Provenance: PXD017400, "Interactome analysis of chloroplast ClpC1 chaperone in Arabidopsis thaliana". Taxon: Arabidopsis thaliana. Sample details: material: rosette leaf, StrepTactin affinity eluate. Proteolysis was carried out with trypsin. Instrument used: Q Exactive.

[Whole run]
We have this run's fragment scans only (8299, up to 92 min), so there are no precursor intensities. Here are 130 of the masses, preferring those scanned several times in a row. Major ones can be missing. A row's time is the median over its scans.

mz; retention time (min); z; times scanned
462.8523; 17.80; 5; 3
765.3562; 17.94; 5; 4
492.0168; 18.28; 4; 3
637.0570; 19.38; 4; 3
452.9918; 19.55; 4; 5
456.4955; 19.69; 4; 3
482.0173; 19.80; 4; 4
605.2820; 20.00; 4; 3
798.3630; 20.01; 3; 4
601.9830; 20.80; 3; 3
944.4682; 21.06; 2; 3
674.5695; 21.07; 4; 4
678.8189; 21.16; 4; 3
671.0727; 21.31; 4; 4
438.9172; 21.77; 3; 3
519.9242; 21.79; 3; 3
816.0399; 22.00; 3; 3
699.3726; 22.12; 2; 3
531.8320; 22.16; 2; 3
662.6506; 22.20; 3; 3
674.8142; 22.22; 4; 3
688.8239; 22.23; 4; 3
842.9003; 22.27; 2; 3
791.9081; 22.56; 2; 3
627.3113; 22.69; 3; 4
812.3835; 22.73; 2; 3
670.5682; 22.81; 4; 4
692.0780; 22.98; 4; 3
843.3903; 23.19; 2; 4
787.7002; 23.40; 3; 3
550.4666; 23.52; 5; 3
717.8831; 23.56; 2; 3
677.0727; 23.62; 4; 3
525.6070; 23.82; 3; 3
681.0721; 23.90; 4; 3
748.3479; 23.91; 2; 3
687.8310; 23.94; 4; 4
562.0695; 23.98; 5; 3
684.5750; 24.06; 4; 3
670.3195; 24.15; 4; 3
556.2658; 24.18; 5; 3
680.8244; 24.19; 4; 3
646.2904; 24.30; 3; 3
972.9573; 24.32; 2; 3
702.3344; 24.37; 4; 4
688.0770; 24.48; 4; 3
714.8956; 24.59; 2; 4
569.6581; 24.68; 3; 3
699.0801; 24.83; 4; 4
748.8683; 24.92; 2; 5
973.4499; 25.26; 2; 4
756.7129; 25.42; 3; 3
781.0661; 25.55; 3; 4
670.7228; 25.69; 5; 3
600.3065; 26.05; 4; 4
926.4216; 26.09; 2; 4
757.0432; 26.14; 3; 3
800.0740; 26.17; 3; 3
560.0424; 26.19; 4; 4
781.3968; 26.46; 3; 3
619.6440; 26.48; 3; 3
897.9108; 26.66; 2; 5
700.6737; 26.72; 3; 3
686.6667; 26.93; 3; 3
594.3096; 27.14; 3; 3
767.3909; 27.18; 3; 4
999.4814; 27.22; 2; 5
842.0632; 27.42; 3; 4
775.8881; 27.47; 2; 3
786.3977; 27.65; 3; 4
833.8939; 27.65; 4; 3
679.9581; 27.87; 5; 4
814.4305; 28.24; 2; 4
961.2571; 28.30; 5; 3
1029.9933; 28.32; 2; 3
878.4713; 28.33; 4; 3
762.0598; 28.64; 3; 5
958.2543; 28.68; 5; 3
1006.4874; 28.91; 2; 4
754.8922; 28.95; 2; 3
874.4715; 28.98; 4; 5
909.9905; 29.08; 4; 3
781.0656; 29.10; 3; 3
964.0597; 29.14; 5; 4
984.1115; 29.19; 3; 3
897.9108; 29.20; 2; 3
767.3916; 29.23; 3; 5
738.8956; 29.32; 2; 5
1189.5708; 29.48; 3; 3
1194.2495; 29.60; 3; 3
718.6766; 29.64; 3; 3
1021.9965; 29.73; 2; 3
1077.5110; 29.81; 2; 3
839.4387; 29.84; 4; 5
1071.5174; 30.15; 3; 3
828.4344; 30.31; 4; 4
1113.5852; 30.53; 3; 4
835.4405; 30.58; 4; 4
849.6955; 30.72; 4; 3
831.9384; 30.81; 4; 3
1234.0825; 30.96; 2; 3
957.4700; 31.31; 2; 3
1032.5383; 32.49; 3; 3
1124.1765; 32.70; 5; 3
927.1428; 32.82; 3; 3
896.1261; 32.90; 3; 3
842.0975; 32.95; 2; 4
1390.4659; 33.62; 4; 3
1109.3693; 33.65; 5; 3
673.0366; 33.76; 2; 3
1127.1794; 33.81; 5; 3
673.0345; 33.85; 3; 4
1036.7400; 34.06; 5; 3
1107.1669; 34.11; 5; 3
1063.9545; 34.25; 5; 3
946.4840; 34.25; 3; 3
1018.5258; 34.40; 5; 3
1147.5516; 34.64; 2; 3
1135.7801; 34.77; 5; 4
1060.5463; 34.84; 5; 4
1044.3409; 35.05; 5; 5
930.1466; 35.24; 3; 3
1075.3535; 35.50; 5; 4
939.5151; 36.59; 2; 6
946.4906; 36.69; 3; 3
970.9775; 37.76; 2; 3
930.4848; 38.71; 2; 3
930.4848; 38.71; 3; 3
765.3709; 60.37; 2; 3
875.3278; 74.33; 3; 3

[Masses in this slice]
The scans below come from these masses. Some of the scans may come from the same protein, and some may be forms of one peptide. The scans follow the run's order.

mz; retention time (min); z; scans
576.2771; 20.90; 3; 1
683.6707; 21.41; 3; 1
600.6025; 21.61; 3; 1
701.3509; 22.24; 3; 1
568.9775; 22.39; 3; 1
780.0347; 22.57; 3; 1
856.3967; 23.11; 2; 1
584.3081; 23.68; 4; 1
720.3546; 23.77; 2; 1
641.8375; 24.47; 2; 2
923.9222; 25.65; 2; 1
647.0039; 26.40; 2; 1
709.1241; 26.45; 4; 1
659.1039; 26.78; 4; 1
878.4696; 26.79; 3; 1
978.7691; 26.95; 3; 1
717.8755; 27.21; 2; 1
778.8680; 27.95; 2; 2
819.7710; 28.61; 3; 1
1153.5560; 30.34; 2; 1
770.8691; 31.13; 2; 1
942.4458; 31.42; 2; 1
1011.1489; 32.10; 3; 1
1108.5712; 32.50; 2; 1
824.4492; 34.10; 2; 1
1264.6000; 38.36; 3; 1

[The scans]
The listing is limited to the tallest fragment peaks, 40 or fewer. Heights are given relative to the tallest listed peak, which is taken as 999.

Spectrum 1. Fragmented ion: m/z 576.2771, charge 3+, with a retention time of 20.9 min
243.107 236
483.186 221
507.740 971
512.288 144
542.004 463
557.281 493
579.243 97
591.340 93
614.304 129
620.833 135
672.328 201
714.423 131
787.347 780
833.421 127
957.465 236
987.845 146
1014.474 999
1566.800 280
Call: EGGQELVGGLDC(cam)TVHR (highly likely, 90%)
Peak annotations:
243.107 236 int(GGQ)
483.186 221 b5-H2O
507.740 971 y9^2
512.288 144 y4
542.004 463 ?
557.281 493 y10^2
579.243 97 ?
591.340 93 ?
614.304 129 ?
620.833 135 ?
672.328 201 y5
714.423 131 ?
787.347 780 y6
833.421 127 ?
957.465 236 y8
987.845 146 ?
1014.474 999 y9
1566.800 280 ?

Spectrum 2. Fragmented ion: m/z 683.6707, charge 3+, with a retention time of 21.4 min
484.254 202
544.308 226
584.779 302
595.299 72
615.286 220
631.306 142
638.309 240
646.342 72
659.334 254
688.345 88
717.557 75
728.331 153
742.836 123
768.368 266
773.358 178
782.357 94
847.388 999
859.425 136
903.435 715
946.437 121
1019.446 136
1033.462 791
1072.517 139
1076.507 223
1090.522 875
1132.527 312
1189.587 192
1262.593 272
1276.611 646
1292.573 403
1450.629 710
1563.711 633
Call: EILGTC(cam)VSVGC(pam)TVDGKDPK (more likely than not, 70%)
Peak annotations:
484.254 202 ?
544.308 226 y5
584.779 302 ?
595.299 72 y11^2
615.286 220 ?
631.306 142 ?
638.309 240 ?
646.342 72 ?
659.334 254 y6
688.345 88 y13^2
717.557 75 ?
728.331 153 ?
742.836 123 ?
768.368 266 y14^2
773.358 178 ?
782.357 94 ?
847.388 999 y16^2
859.425 136 ?
903.435 715 b17^2
946.437 121 ?
1019.446 136 ?
1033.462 791 ?
1072.517 139 y10-H2O
1076.507 223 ?
1090.522 875 y10
1132.527 312 ?
1189.587 192 y11
1262.593 272 ?
1276.611 646 y12
1292.573 403 ?
1450.629 710 ?
1563.711 633 ?

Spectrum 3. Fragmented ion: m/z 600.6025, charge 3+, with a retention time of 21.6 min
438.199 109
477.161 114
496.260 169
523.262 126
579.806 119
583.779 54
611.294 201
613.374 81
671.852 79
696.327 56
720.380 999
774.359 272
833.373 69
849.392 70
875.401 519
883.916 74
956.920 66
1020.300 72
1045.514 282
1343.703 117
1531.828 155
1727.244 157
Call: ESYDM(ox)LGITYDSHPR (highly likely, 90%)
Peak annotations:
438.199 109 y7^2
477.161 114 b4-H2O
496.260 169 y4
523.262 126 y9^2
579.806 119 y10^2
583.779 54 ?
611.294 201 y5
613.374 81 ?
671.852 79 ?
696.327 56 ?
720.380 999 ?
774.359 272 y6
833.373 69 ?
849.392 70 ?
875.401 519 y7
883.916 74 ?
956.920 66 ?
1020.300 72 ?
1045.514 282 y9
1343.703 117 ?
1531.828 155 ?
1727.244 157 ?

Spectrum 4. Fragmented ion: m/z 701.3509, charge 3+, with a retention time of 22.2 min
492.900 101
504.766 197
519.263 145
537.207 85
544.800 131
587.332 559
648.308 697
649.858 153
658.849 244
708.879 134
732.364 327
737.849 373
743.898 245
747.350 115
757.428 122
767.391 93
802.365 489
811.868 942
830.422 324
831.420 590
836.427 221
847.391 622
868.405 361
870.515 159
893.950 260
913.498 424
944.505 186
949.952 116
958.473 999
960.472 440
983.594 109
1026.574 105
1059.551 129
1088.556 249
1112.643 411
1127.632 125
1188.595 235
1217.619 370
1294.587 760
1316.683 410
Call: SVEDANAVVEKLN(deam)GNTVEGR (almost certain, 98%)
Peak annotations:
492.900 101 ?
504.766 197 ?
519.263 145 ?
537.207 85 ?
544.800 131 ?
587.332 559 ?
648.308 697 ?
649.858 153 ?
658.849 244 y12^2
708.879 134 ?
732.364 327 y7
737.849 373 ?
743.898 245 y14^2
747.350 115 ?
757.428 122 ?
767.391 93 ?
802.365 489 ?
811.868 942 ?
830.422 324 ?
831.420 590 ?
836.427 221 ?
847.391 622 y8
868.405 361 b9-NH3
870.515 159 ?
893.950 260 y17^2
913.498 424 ?
944.505 186 ?
949.952 116 y18-NH3^2
958.473 999 y18^2
960.472 440 y9
983.594 109 ?
1026.574 105 ?
1059.551 129 ?
1088.556 249 ?
1112.643 411 ?
1127.632 125 ?
1188.595 235 ?
1217.619 370 y11
1294.587 760 ?
1316.683 410 y12

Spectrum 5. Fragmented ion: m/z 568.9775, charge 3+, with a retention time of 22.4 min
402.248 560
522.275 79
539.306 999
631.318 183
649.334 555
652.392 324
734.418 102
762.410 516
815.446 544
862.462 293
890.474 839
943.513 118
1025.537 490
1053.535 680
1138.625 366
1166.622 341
Call: RIEYSLQYIHGIGR (highly likely, 90%)
Peak annotations:
402.248 560 y4
522.275 79 y5-NH3
539.306 999 y5
631.318 183 b5-H2O
649.334 555 b5
652.392 324 y6
734.418 102 a6
762.410 516 b6
815.446 544 y7
862.462 293 ?
890.474 839 b7
943.513 118 y8
1025.537 490 a8
1053.535 680 b8
1138.625 366 a9
1166.622 341 b9

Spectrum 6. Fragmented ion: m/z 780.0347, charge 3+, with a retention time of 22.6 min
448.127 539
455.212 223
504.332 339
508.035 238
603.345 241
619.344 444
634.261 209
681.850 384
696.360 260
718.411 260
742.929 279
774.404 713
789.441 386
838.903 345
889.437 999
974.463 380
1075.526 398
Call: (ac)-M(ox)EEITEGVNNM(ox)NLAVDTQKK (highly likely, 90%)
Peak annotations:
448.127 539 ?
455.212 223 ?
504.332 339 ?
508.035 238 ?
603.345 241 ?
619.344 444 y5
634.261 209 ?
681.850 384 ?
696.360 260 y12^2
718.411 260 y6
742.929 279 ?
774.404 713 y14^2
789.441 386 y7
838.903 345 y15^2
889.437 999 y16^2
974.463 380 ?
1075.526 398 ?

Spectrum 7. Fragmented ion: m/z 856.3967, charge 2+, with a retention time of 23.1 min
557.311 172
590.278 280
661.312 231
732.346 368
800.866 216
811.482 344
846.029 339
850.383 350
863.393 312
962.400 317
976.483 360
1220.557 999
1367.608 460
Call: SEKFDELMAAANEEK (almost certain, 99%)
Peak annotations:
557.311 172 ?
590.278 280 y5
661.312 231 y6
732.346 368 y7
800.866 216 ?
811.482 344 ?
846.029 339 ?
850.383 350 ?
863.393 312 y8
962.400 317 ?
976.483 360 y9
1220.557 999 y11
1367.608 460 y12

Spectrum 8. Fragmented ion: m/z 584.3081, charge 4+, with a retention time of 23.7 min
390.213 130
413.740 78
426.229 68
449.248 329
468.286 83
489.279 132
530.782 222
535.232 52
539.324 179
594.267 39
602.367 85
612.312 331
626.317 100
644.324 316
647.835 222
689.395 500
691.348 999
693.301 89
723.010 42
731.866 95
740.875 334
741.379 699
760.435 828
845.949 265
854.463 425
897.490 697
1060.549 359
Call: SDIAKEPIVSAYYHASIVSQR (almost certain, 99%)
Peak annotations:
390.213 130 y3
413.740 78 ?
426.229 68 ?
449.248 329 y8^2
468.286 83 int(KEPI)
489.279 132 y4
530.782 222 y9^2
535.232 52 int(AYYH)
539.324 179 ?
594.267 39 ?
602.367 85 y5
612.312 331 y10^2
626.317 100 b6-H2O
644.324 316 b6
647.835 222 y11^2
689.395 500 y6
691.348 999 y12^2
693.301 89 ?
723.010 42 ?
731.866 95 y13-H2O^2
740.875 334 y13^2
741.379 699 b7
760.435 828 y7
845.949 265 y15^2
854.463 425 b8
897.490 697 y8
1060.549 359 y9

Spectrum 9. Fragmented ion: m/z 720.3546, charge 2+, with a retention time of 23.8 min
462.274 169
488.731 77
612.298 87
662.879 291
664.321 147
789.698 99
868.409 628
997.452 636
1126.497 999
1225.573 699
Call: TLVEEGFSDSISR (almost certain, 99%)
Peak annotations:
462.274 169 ?
488.731 77 ?
612.298 87 ?
662.879 291 ?
664.321 147 y6
789.698 99 ?
868.409 628 y8
997.452 636 y9
1126.497 999 y10
1225.573 699 y11

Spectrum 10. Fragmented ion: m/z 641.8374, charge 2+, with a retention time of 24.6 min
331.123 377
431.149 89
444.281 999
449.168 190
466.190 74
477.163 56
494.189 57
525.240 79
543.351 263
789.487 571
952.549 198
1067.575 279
Call: TNDYFVVPVTK (almost certain, 99%)
Peak annotations:
331.123 377 b3
431.149 89 ?
444.281 999 y4
449.168 190 ?
466.190 74 a4
477.163 56 b4-NH3
494.189 57 b4
525.240 79 ?
543.351 263 y5
789.487 571 y7
952.549 198 y8
1067.575 279 y9

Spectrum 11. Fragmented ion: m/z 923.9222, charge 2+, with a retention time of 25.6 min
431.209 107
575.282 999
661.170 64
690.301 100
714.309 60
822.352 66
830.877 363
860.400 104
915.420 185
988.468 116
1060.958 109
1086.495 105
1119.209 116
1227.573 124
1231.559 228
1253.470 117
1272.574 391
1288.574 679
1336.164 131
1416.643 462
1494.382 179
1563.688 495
Call: WPFQGGGEQGLDPSSER (almost certain, 99%)
Peak annotations:
431.209 107 b3
575.282 999 y5
661.170 64 ?
690.301 100 y6
714.309 60 ?
822.352 66 y16-NH3^2
830.877 363 y16^2
860.400 104 y8
915.420 185 precursor-NH3^2
988.468 116 y9
1060.958 109 ?
1086.495 105 ?
1119.209 116 ?
1227.573 124 ?
1231.559 228 y12
1253.470 117 ?
1272.574 391 b12
1288.574 679 y13
1336.164 131 ?
1416.643 462 y14
1494.382 179 ?
1563.688 495 y15

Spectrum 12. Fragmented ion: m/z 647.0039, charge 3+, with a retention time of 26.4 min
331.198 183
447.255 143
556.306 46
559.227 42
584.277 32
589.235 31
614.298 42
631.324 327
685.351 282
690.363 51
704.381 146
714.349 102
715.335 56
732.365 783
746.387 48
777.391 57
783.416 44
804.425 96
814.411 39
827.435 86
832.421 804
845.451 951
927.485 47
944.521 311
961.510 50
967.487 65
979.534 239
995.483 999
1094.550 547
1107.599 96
Call: KAQVEEFYVITWNSPK (almost certain, 99%)
Peak annotations:
331.198 183 y3
447.255 143 ?
556.306 46 b5
559.227 42 ?
584.277 32 ?
589.235 31 ?
614.298 42 y5-NH3
631.324 327 y5
685.351 282 b6
690.363 51 ?
704.381 146 ?
714.349 102 y6-H2O
715.335 56 y6-NH3
732.365 783 y6
746.387 48 ?
777.391 57 ?
783.416 44 ?
804.425 96 a7
814.411 39 b7-H2O
827.435 86 y7-H2O
832.421 804 b7
845.451 951 y7
927.485 47 y8-NH3
944.521 311 y8
961.510 50 ?
967.487 65 a8
979.534 239 ?
995.483 999 b8
1094.550 547 b9
1107.599 96 ?

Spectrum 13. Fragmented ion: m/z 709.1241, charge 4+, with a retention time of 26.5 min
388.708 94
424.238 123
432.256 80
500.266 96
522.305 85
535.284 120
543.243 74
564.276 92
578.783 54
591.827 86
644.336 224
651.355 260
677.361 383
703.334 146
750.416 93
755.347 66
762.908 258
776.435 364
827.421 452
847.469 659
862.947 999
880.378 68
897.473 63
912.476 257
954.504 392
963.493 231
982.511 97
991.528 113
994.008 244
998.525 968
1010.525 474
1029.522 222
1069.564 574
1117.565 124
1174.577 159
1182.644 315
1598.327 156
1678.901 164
Call: THPDLLVAYVAEDNLLAPEKPDKER (almost certain, 99%)
Peak annotations:
388.708 94 ?
424.238 123 b8^2
432.256 80 y3
500.266 96 ?
522.305 85 ?
535.284 120 y9^2
543.243 74 ?
564.276 92 b5
578.783 54 ?
591.827 86 y10^2
644.336 224 y5
651.355 260 ?
677.361 383 b6
703.334 146 ?
750.416 93 ?
755.347 66 ?
762.908 258 y13^2
776.435 364 b7
827.421 452 y14^2
847.469 659 b8
862.947 999 y15^2
880.378 68 ?
897.473 63 ?
912.476 257 y16^2
954.504 392 ?
963.493 231 ?
982.511 97 ?
991.528 113 ?
994.008 244 y17^2
998.525 968 y8
1010.525 474 b9
1029.522 222 y18^2
1069.564 574 y9
1117.565 124 ?
1174.577 159 ?
1182.644 315 y10
1598.327 156 ?
1678.901 164 ?

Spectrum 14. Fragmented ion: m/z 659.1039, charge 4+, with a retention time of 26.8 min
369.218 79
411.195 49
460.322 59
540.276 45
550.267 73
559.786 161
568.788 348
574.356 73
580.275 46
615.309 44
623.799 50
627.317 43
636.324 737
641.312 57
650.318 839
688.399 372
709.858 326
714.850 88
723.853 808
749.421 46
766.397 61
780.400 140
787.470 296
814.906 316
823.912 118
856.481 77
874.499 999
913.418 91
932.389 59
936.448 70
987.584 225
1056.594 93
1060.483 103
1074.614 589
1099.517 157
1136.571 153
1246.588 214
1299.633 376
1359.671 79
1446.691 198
Call: SLSVKPHADGSGYFISLSVNNSILK (almost certain, 99%)
Peak annotations:
369.218 79 ?
411.195 49 ?
460.322 59 ?
540.276 45 b11^2
550.267 73 ?
559.786 161 b12-H2O^2
568.788 348 b12^2
574.356 73 y5
580.275 46 ?
615.309 44 ?
623.799 50 ?
627.317 43 ?
636.324 737 ?
641.312 57 b13-H2O^2
650.318 839 b13^2
688.399 372 y6
709.858 326 ?
714.850 88 b14-H2O^2
723.853 808 b14^2
749.421 46 ?
766.397 61 ?
780.400 140 b15^2
787.470 296 y7
814.906 316 b16-H2O^2
823.912 118 b16^2
856.481 77 y8-H2O
874.499 999 y8
913.418 91 ?
932.389 59 ?
936.448 70 ?
987.584 225 y9
1056.594 93 ?
1060.483 103 ?
1074.614 589 y10
1099.517 157 ?
1136.571 153 b12
1246.588 214 ?
1299.633 376 b13
1359.671 79 ?
1446.691 198 b14

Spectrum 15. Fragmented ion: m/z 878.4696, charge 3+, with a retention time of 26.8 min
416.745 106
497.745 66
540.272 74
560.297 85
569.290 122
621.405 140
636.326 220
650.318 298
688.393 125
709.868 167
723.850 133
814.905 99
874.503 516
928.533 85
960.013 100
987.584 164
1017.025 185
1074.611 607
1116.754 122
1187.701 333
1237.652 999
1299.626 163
Same neutral mass as scan 14, at another charge and at about the same time. Recurring here: scan 14's b11^2, b13, b13^2, b14^2, y6, y8, y9 and y10.
Call: SLSVKPHADGSGYFISLSVNNSILK (highly likely, 90%)
Peak annotations:
416.745 106 ?
497.745 66 ?
540.272 74 b11^2
560.297 85 ?
569.290 122 ?
621.405 140 ?
636.326 220 ?
650.318 298 b13^2
688.393 125 y6
709.868 167 ?
723.850 133 b14^2
814.905 99 b16-H2O^2
874.503 516 y8
928.533 85 ?
960.013 100 ?
987.584 164 y9
1017.025 185 ?
1074.611 607 y10
1116.754 122 ?
1187.701 333 y11
1237.652 999 ?
1299.626 163 b13

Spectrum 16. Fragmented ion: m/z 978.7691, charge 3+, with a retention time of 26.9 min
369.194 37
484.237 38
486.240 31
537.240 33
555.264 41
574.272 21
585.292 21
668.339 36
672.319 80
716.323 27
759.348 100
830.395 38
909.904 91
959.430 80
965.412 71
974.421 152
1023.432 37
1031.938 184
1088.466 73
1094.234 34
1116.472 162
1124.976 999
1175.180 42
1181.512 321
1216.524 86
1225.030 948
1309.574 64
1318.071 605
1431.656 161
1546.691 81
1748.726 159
Call: EAVWSIWDEANSDSKQEEASSTSYSK (almost certain, 99%)
Peak annotations:
369.194 37 ?
484.237 38 y4
486.240 31 b4
537.240 33 ?
555.264 41 b5-H2O
574.272 21 ?
585.292 21 y5
668.339 36 b6-H2O
672.319 80 y6
716.323 27 y13^2
759.348 100 y7
830.395 38 y8
909.904 91 y17^2
959.430 80 y9
965.412 71 y18-H2O^2
974.421 152 y18^2
1023.432 37 y19-NH3^2
1031.938 184 y19^2
1088.466 73 y10
1094.234 34 ?
1116.472 162 y20-NH3^2
1124.976 999 y20^2
1175.180 42 ?
1181.512 321 y21^2
1216.524 86 y11
1225.030 948 y22^2
1309.574 64 y23-NH3^2
1318.071 605 y23^2
1431.656 161 y13
1546.691 81 y14
1748.726 159 ?

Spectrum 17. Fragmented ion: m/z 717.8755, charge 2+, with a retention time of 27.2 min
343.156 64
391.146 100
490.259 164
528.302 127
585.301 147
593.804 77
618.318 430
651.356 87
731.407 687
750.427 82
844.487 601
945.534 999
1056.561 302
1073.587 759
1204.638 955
Call: VMMQTLLQSDLR (almost certain, 99%)
Peak annotations:
343.156 64 ?
391.146 100 int(MMQ)
490.259 164 y4
528.302 127 y9-H2O^2
585.301 147 ?
593.804 77 ?
618.318 430 y5
651.356 87 ?
731.407 687 y6
750.427 82 ?
844.487 601 y7
945.534 999 y8
1056.561 302 y9-NH3
1073.587 759 y9
1204.638 955 y10

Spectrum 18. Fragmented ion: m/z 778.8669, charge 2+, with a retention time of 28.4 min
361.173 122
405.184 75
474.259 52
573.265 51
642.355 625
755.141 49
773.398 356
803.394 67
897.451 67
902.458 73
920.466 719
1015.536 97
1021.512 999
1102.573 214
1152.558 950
Call: GSLM(ox)MTFMPAIGER (highly likely, 90%)
Peak annotations:
361.173 122 ?
405.184 75 b4
474.259 52 y4
573.265 51 ?
642.355 625 y6
755.141 49 ?
773.398 356 y7
803.394 67 ?
897.451 67 ?
902.458 73 y8-H2O
920.466 719 y8
1015.536 97 ?
1021.512 999 y9
1102.573 214 ?
1152.558 950 y10

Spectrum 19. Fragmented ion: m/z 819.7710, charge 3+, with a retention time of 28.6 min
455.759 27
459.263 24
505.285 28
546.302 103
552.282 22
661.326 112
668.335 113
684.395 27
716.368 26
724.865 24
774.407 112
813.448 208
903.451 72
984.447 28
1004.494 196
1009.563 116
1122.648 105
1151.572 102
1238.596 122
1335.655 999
Call: (cam)-GKAALSVEPVLPSFTEIDSGNLR (less likely, 35%); or GK(cam)AALSVEPVLPSFTEIDSGNLR (less likely, 35%)
Positional isomers that this scan does not fully resolve.
Peak annotations under the best match:
455.759 27 b9^2
459.263 24 y4
505.285 28 b10^2
546.302 103 y5
552.282 22 ?
661.326 112 y6
668.335 113 y12^2
684.395 27 b7
716.368 26 y13-NH3^2
724.865 24 y13^2
774.407 112 y7
813.448 208 b8
903.451 72 y8
984.447 28 ?
1004.494 196 y9
1009.563 116 b10
1122.648 105 b11
1151.572 102 y10
1238.596 122 y11
1335.655 999 y12

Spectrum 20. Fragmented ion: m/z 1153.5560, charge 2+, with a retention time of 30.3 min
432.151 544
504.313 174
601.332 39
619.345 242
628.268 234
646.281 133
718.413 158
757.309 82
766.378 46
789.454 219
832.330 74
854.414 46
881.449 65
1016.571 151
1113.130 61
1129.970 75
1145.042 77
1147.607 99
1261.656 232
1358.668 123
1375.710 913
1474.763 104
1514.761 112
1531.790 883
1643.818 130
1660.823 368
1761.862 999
Against scan 6, the neutral mass is about 31.98 Da lighter. The peaks in common include that scan's y5, y6 and y7.
Call: (ac)-MEEITEGVNNMNLAVDTQKK (almost certain, 99%)
Peak annotations:
432.151 544 b3
504.313 174 y4
601.332 39 y5-H2O
619.345 242 y5
628.268 234 b5-H2O
646.281 133 b5
718.413 158 y6
757.309 82 b6-H2O
766.378 46 ?
789.454 219 y7
832.330 74 b7
854.414 46 ?
881.449 65 y16^2
1016.571 151 y9
1113.130 61 ?
1129.970 75 ?
1145.042 77 precursor-NH3^2
1147.607 99 y10
1261.656 232 y11
1358.668 123 y12-NH3
1375.710 913 y12
1474.763 104 y13
1514.761 112 y14-NH3
1531.790 883 y14
1643.818 130 y15-NH3
1660.823 368 y15
1761.862 999 y16

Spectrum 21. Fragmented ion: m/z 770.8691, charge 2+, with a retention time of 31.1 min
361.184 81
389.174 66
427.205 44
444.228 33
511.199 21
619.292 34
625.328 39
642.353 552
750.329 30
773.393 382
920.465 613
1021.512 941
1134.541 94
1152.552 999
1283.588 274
Compared with scan 18, this peptide measures about 16.00 Da lighter. Shared peaks include scan 18's y6, y7, y8, y9 and y10.
Call: GSLMMTFMPAIGER (almost certain, 99%)
Peak annotations:
361.184 81 y3
389.174 66 ?
427.205 44 ?
444.228 33 ?
511.199 21 ?
619.292 34 ?
625.328 39 y6-NH3
642.353 552 y6
750.329 30 b7-H2O
773.393 382 y7
920.465 613 y8
1021.512 941 y9
1134.541 94 y10-H2O
1152.552 999 y10
1283.588 274 y11

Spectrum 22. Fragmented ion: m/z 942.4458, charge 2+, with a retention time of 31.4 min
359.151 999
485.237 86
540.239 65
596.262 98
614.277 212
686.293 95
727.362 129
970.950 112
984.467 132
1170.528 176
Call: DLQQEIQEGEIEIPEN (highly likely, 90%)
Peak annotations:
359.151 999 y3
485.237 86 b4
540.239 65 ?
596.262 98 b5-H2O
614.277 212 b5
686.293 95 ?
727.362 129 b6
970.950 112 ?
984.467 132 b8
1170.528 176 b10

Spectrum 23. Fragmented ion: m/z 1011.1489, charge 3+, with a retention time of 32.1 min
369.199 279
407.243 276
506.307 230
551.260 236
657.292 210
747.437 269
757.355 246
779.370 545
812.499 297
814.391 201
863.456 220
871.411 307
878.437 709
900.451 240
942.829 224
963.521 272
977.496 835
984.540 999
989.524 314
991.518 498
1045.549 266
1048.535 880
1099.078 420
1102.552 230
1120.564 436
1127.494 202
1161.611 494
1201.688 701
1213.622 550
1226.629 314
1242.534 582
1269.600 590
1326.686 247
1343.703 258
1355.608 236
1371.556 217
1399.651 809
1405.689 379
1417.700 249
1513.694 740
Call: VTWLEDRPSGEENLDELANEVEVLM(ox)K (highly likely, 90%)
Peak annotations:
369.199 279 b3-H2O
407.243 276 ?
506.307 230 y4
551.260 236 ?
657.292 210 ?
747.437 269 ?
757.355 246 b13^2
779.370 545 ?
812.499 297 ?
814.391 201 ?
863.456 220 y7
871.411 307 b15^2
878.437 709 ?
900.451 240 b7
942.829 224 ?
963.521 272 ?
977.496 835 y8
984.540 999 y9-CH4SO
989.524 314 ?
991.518 498 ?
1045.549 266 ?
1048.535 880 y9
1099.078 420 ?
1102.552 230 ?
1120.564 436 ?
1127.494 202 ?
1161.611 494 y10
1201.688 701 ?
1213.622 550 ?
1226.629 314 ?
1242.534 582 ?
1269.600 590 ?
1326.686 247 ?
1343.703 258 ?
1355.608 236 ?
1371.556 217 ?
1399.651 809 b12
1405.689 379 y12
1417.700 249 ?
1513.694 740 b13

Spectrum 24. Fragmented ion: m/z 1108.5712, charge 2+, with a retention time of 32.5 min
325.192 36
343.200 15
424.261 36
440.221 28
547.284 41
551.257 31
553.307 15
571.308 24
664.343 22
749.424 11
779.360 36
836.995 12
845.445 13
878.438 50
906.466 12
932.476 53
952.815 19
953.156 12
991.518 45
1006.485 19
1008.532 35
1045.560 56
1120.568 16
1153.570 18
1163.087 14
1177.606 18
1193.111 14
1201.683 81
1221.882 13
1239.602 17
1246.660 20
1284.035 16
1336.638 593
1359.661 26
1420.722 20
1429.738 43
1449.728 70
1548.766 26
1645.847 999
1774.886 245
Call: AALSVEPVLPSFTEIDSGN(deam)LR (highly likely, 85%)
Peak annotations:
325.192 36 b4-H2O
343.200 15 b4
424.261 36 b5-H2O
440.221 28 ?
547.284 41 y5
551.257 31 ?
553.307 15 b6-H2O
571.308 24 b6
664.343 22 ?
749.424 11 b8-H2O
779.360 36 ?
836.995 12 ?
845.445 13 ?
878.438 50 ?
906.466 12 ?
932.476 53 ?
952.815 19 ?
953.156 12 ?
991.518 45 ?
1006.485 19 ?
1008.532 35 ?
1045.560 56 ?
1120.568 16 ?
1153.570 18 ?
1163.087 14 ?
1177.606 18 ?
1193.111 14 ?
1201.683 81 ?
1221.882 13 ?
1239.602 17 y11
1246.660 20 ?
1284.035 16 ?
1336.638 593 y12
1359.661 26 ?
1420.722 20 ?
1429.738 43 ?
1449.728 70 y13
1548.766 26 ?
1645.847 999 y15
1774.886 245 y16

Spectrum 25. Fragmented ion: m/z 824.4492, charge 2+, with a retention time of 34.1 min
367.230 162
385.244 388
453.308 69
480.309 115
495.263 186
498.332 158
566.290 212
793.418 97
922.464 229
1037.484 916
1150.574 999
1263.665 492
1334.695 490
Call: SLLALLDENIANAYK (almost certain, 99%)
Peak annotations:
367.230 162 b4-H2O
385.244 388 b4
453.308 69 ?
480.309 115 b5-H2O
495.263 186 y4
498.332 158 b5
566.290 212 y5
793.418 97 y7
922.464 229 y8
1037.484 916 y9
1150.574 999 y10
1263.665 492 y11
1334.695 490 y12

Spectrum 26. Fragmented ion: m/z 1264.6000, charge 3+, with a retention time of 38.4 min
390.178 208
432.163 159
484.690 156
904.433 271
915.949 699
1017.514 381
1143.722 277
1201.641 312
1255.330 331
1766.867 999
Call: NQFPTPFSFFVGSTFEGAPM(ox)EQQALLELEDTAAR (about even, 60%)
Peak annotations:
390.178 208 b3
432.163 159 ?
484.690 156 ?
904.433 271 y8
915.949 699 y16^2
1017.514 381 y9
1143.722 277 ?
1201.641 312 y11
1255.330 331 ?
1766.867 999 ?

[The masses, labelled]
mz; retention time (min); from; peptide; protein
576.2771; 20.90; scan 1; EGGQELVGGLDC(cam)TVHR; PDX2
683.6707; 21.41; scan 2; EILGTC(cam)VSVGC(pam)TVDGKDPK (uncertain); RPL12B (or a close relative), if the peptide is right
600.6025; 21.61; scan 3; ESYDM(ox)LGITYDSHPR; ndhJ
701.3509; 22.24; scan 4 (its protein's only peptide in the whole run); SVEDANAVVEKLN(deam)GNTVEGR; Clustered mitochondria protein homolog (A0A7G2EQQ3) (rests on one peptide)
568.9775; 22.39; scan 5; RIEYSLQYIHGIGR; RPS13
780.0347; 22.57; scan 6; (ac)-M(ox)EEITEGVNNM(ox)NLAVDTQKK; IRP5
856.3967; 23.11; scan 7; SEKFDELMAAANEEK; IRP5
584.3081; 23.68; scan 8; SDIAKEPIVSAYYHASIVSQR; SAT3
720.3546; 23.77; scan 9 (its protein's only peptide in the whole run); TLVEEGFSDSISR; CRS2A (rests on one peptide)
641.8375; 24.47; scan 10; TNDYFVVPVTK; WHY2
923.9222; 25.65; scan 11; WPFQGGGEQGLDPSSER; CLPF
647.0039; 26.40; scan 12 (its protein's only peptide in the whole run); KAQVEEFYVITWNSPK; psaD1 (or a close relative) (rests on one peptide)
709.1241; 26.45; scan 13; THPDLLVAYVAEDNLLAPEKPDKER; CLPF
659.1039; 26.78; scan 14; SLSVKPHADGSGYFISLSVNNSILK; WHY2
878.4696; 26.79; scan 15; SLSVKPHADGSGYFISLSVNNSILK; WHY2
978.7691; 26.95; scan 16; EAVWSIWDEANSDSKQEEASSTSYSK; CLPD
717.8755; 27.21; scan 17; VMMQTLLQSDLR; LCP1
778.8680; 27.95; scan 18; GSLM(ox)MTFMPAIGER; WHY2
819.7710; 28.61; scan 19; (cam)-GKAALSVEPVLPSFTEIDSGNLR (only a guess); WHY2, if the peptide is right
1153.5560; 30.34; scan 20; (ac)-MEEITEGVNNMNLAVDTQKK; IRP5
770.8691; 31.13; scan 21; GSLMMTFMPAIGER; WHY2
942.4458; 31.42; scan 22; DLQQEIQEGEIEIPEN; RPL12B
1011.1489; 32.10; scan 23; VTWLEDRPSGEENLDELANEVEVLM(ox)K; LCP1
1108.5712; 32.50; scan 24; AALSVEPVLPSFTEIDSGN(deam)LR; WHY2
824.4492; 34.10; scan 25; SLLALLDENIANAYK; Dimethylallyl, adenosine tRNA methylthiotransferase (Q8VY70)
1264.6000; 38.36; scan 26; NQFPTPFSFFVGSTFEGAPM(ox)EQQALLELEDTAAR (uncertain); LCP1, if the peptide is right

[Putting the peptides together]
- Scans 6, 7 and 20: 2 peptides of Alba DNA/RNA-binding protein (IRP5, Q9LP53). These scans cover residues 1-20 and 107-121 of its 130 residues.
- Scans 10, 14, 15, 18, 21 and 24: 4 peptides of Single-stranded DNA-binding protein WHY2, mitochondrial (WHY2, Q8VYF7). These scans cover residues 65-85, 90-103 and 151-186 of its 238 residues. Scan 19 may belong here too.
- Scans 11 and 13: 2 peptides of Clp protease adapter protein ClpF, chloroplastic (CLPF, Q67Y99). These scans cover residues 70-86 and 262-286 of its 330 residues.
- Scans 17 and 23: 2 peptides of ATP-dependent protease La (LON) domain protein (LCP1, Q9FXH3). These scans cover residues 98-109 and 168-193 of its 278 residues. Scan 26 may belong here too.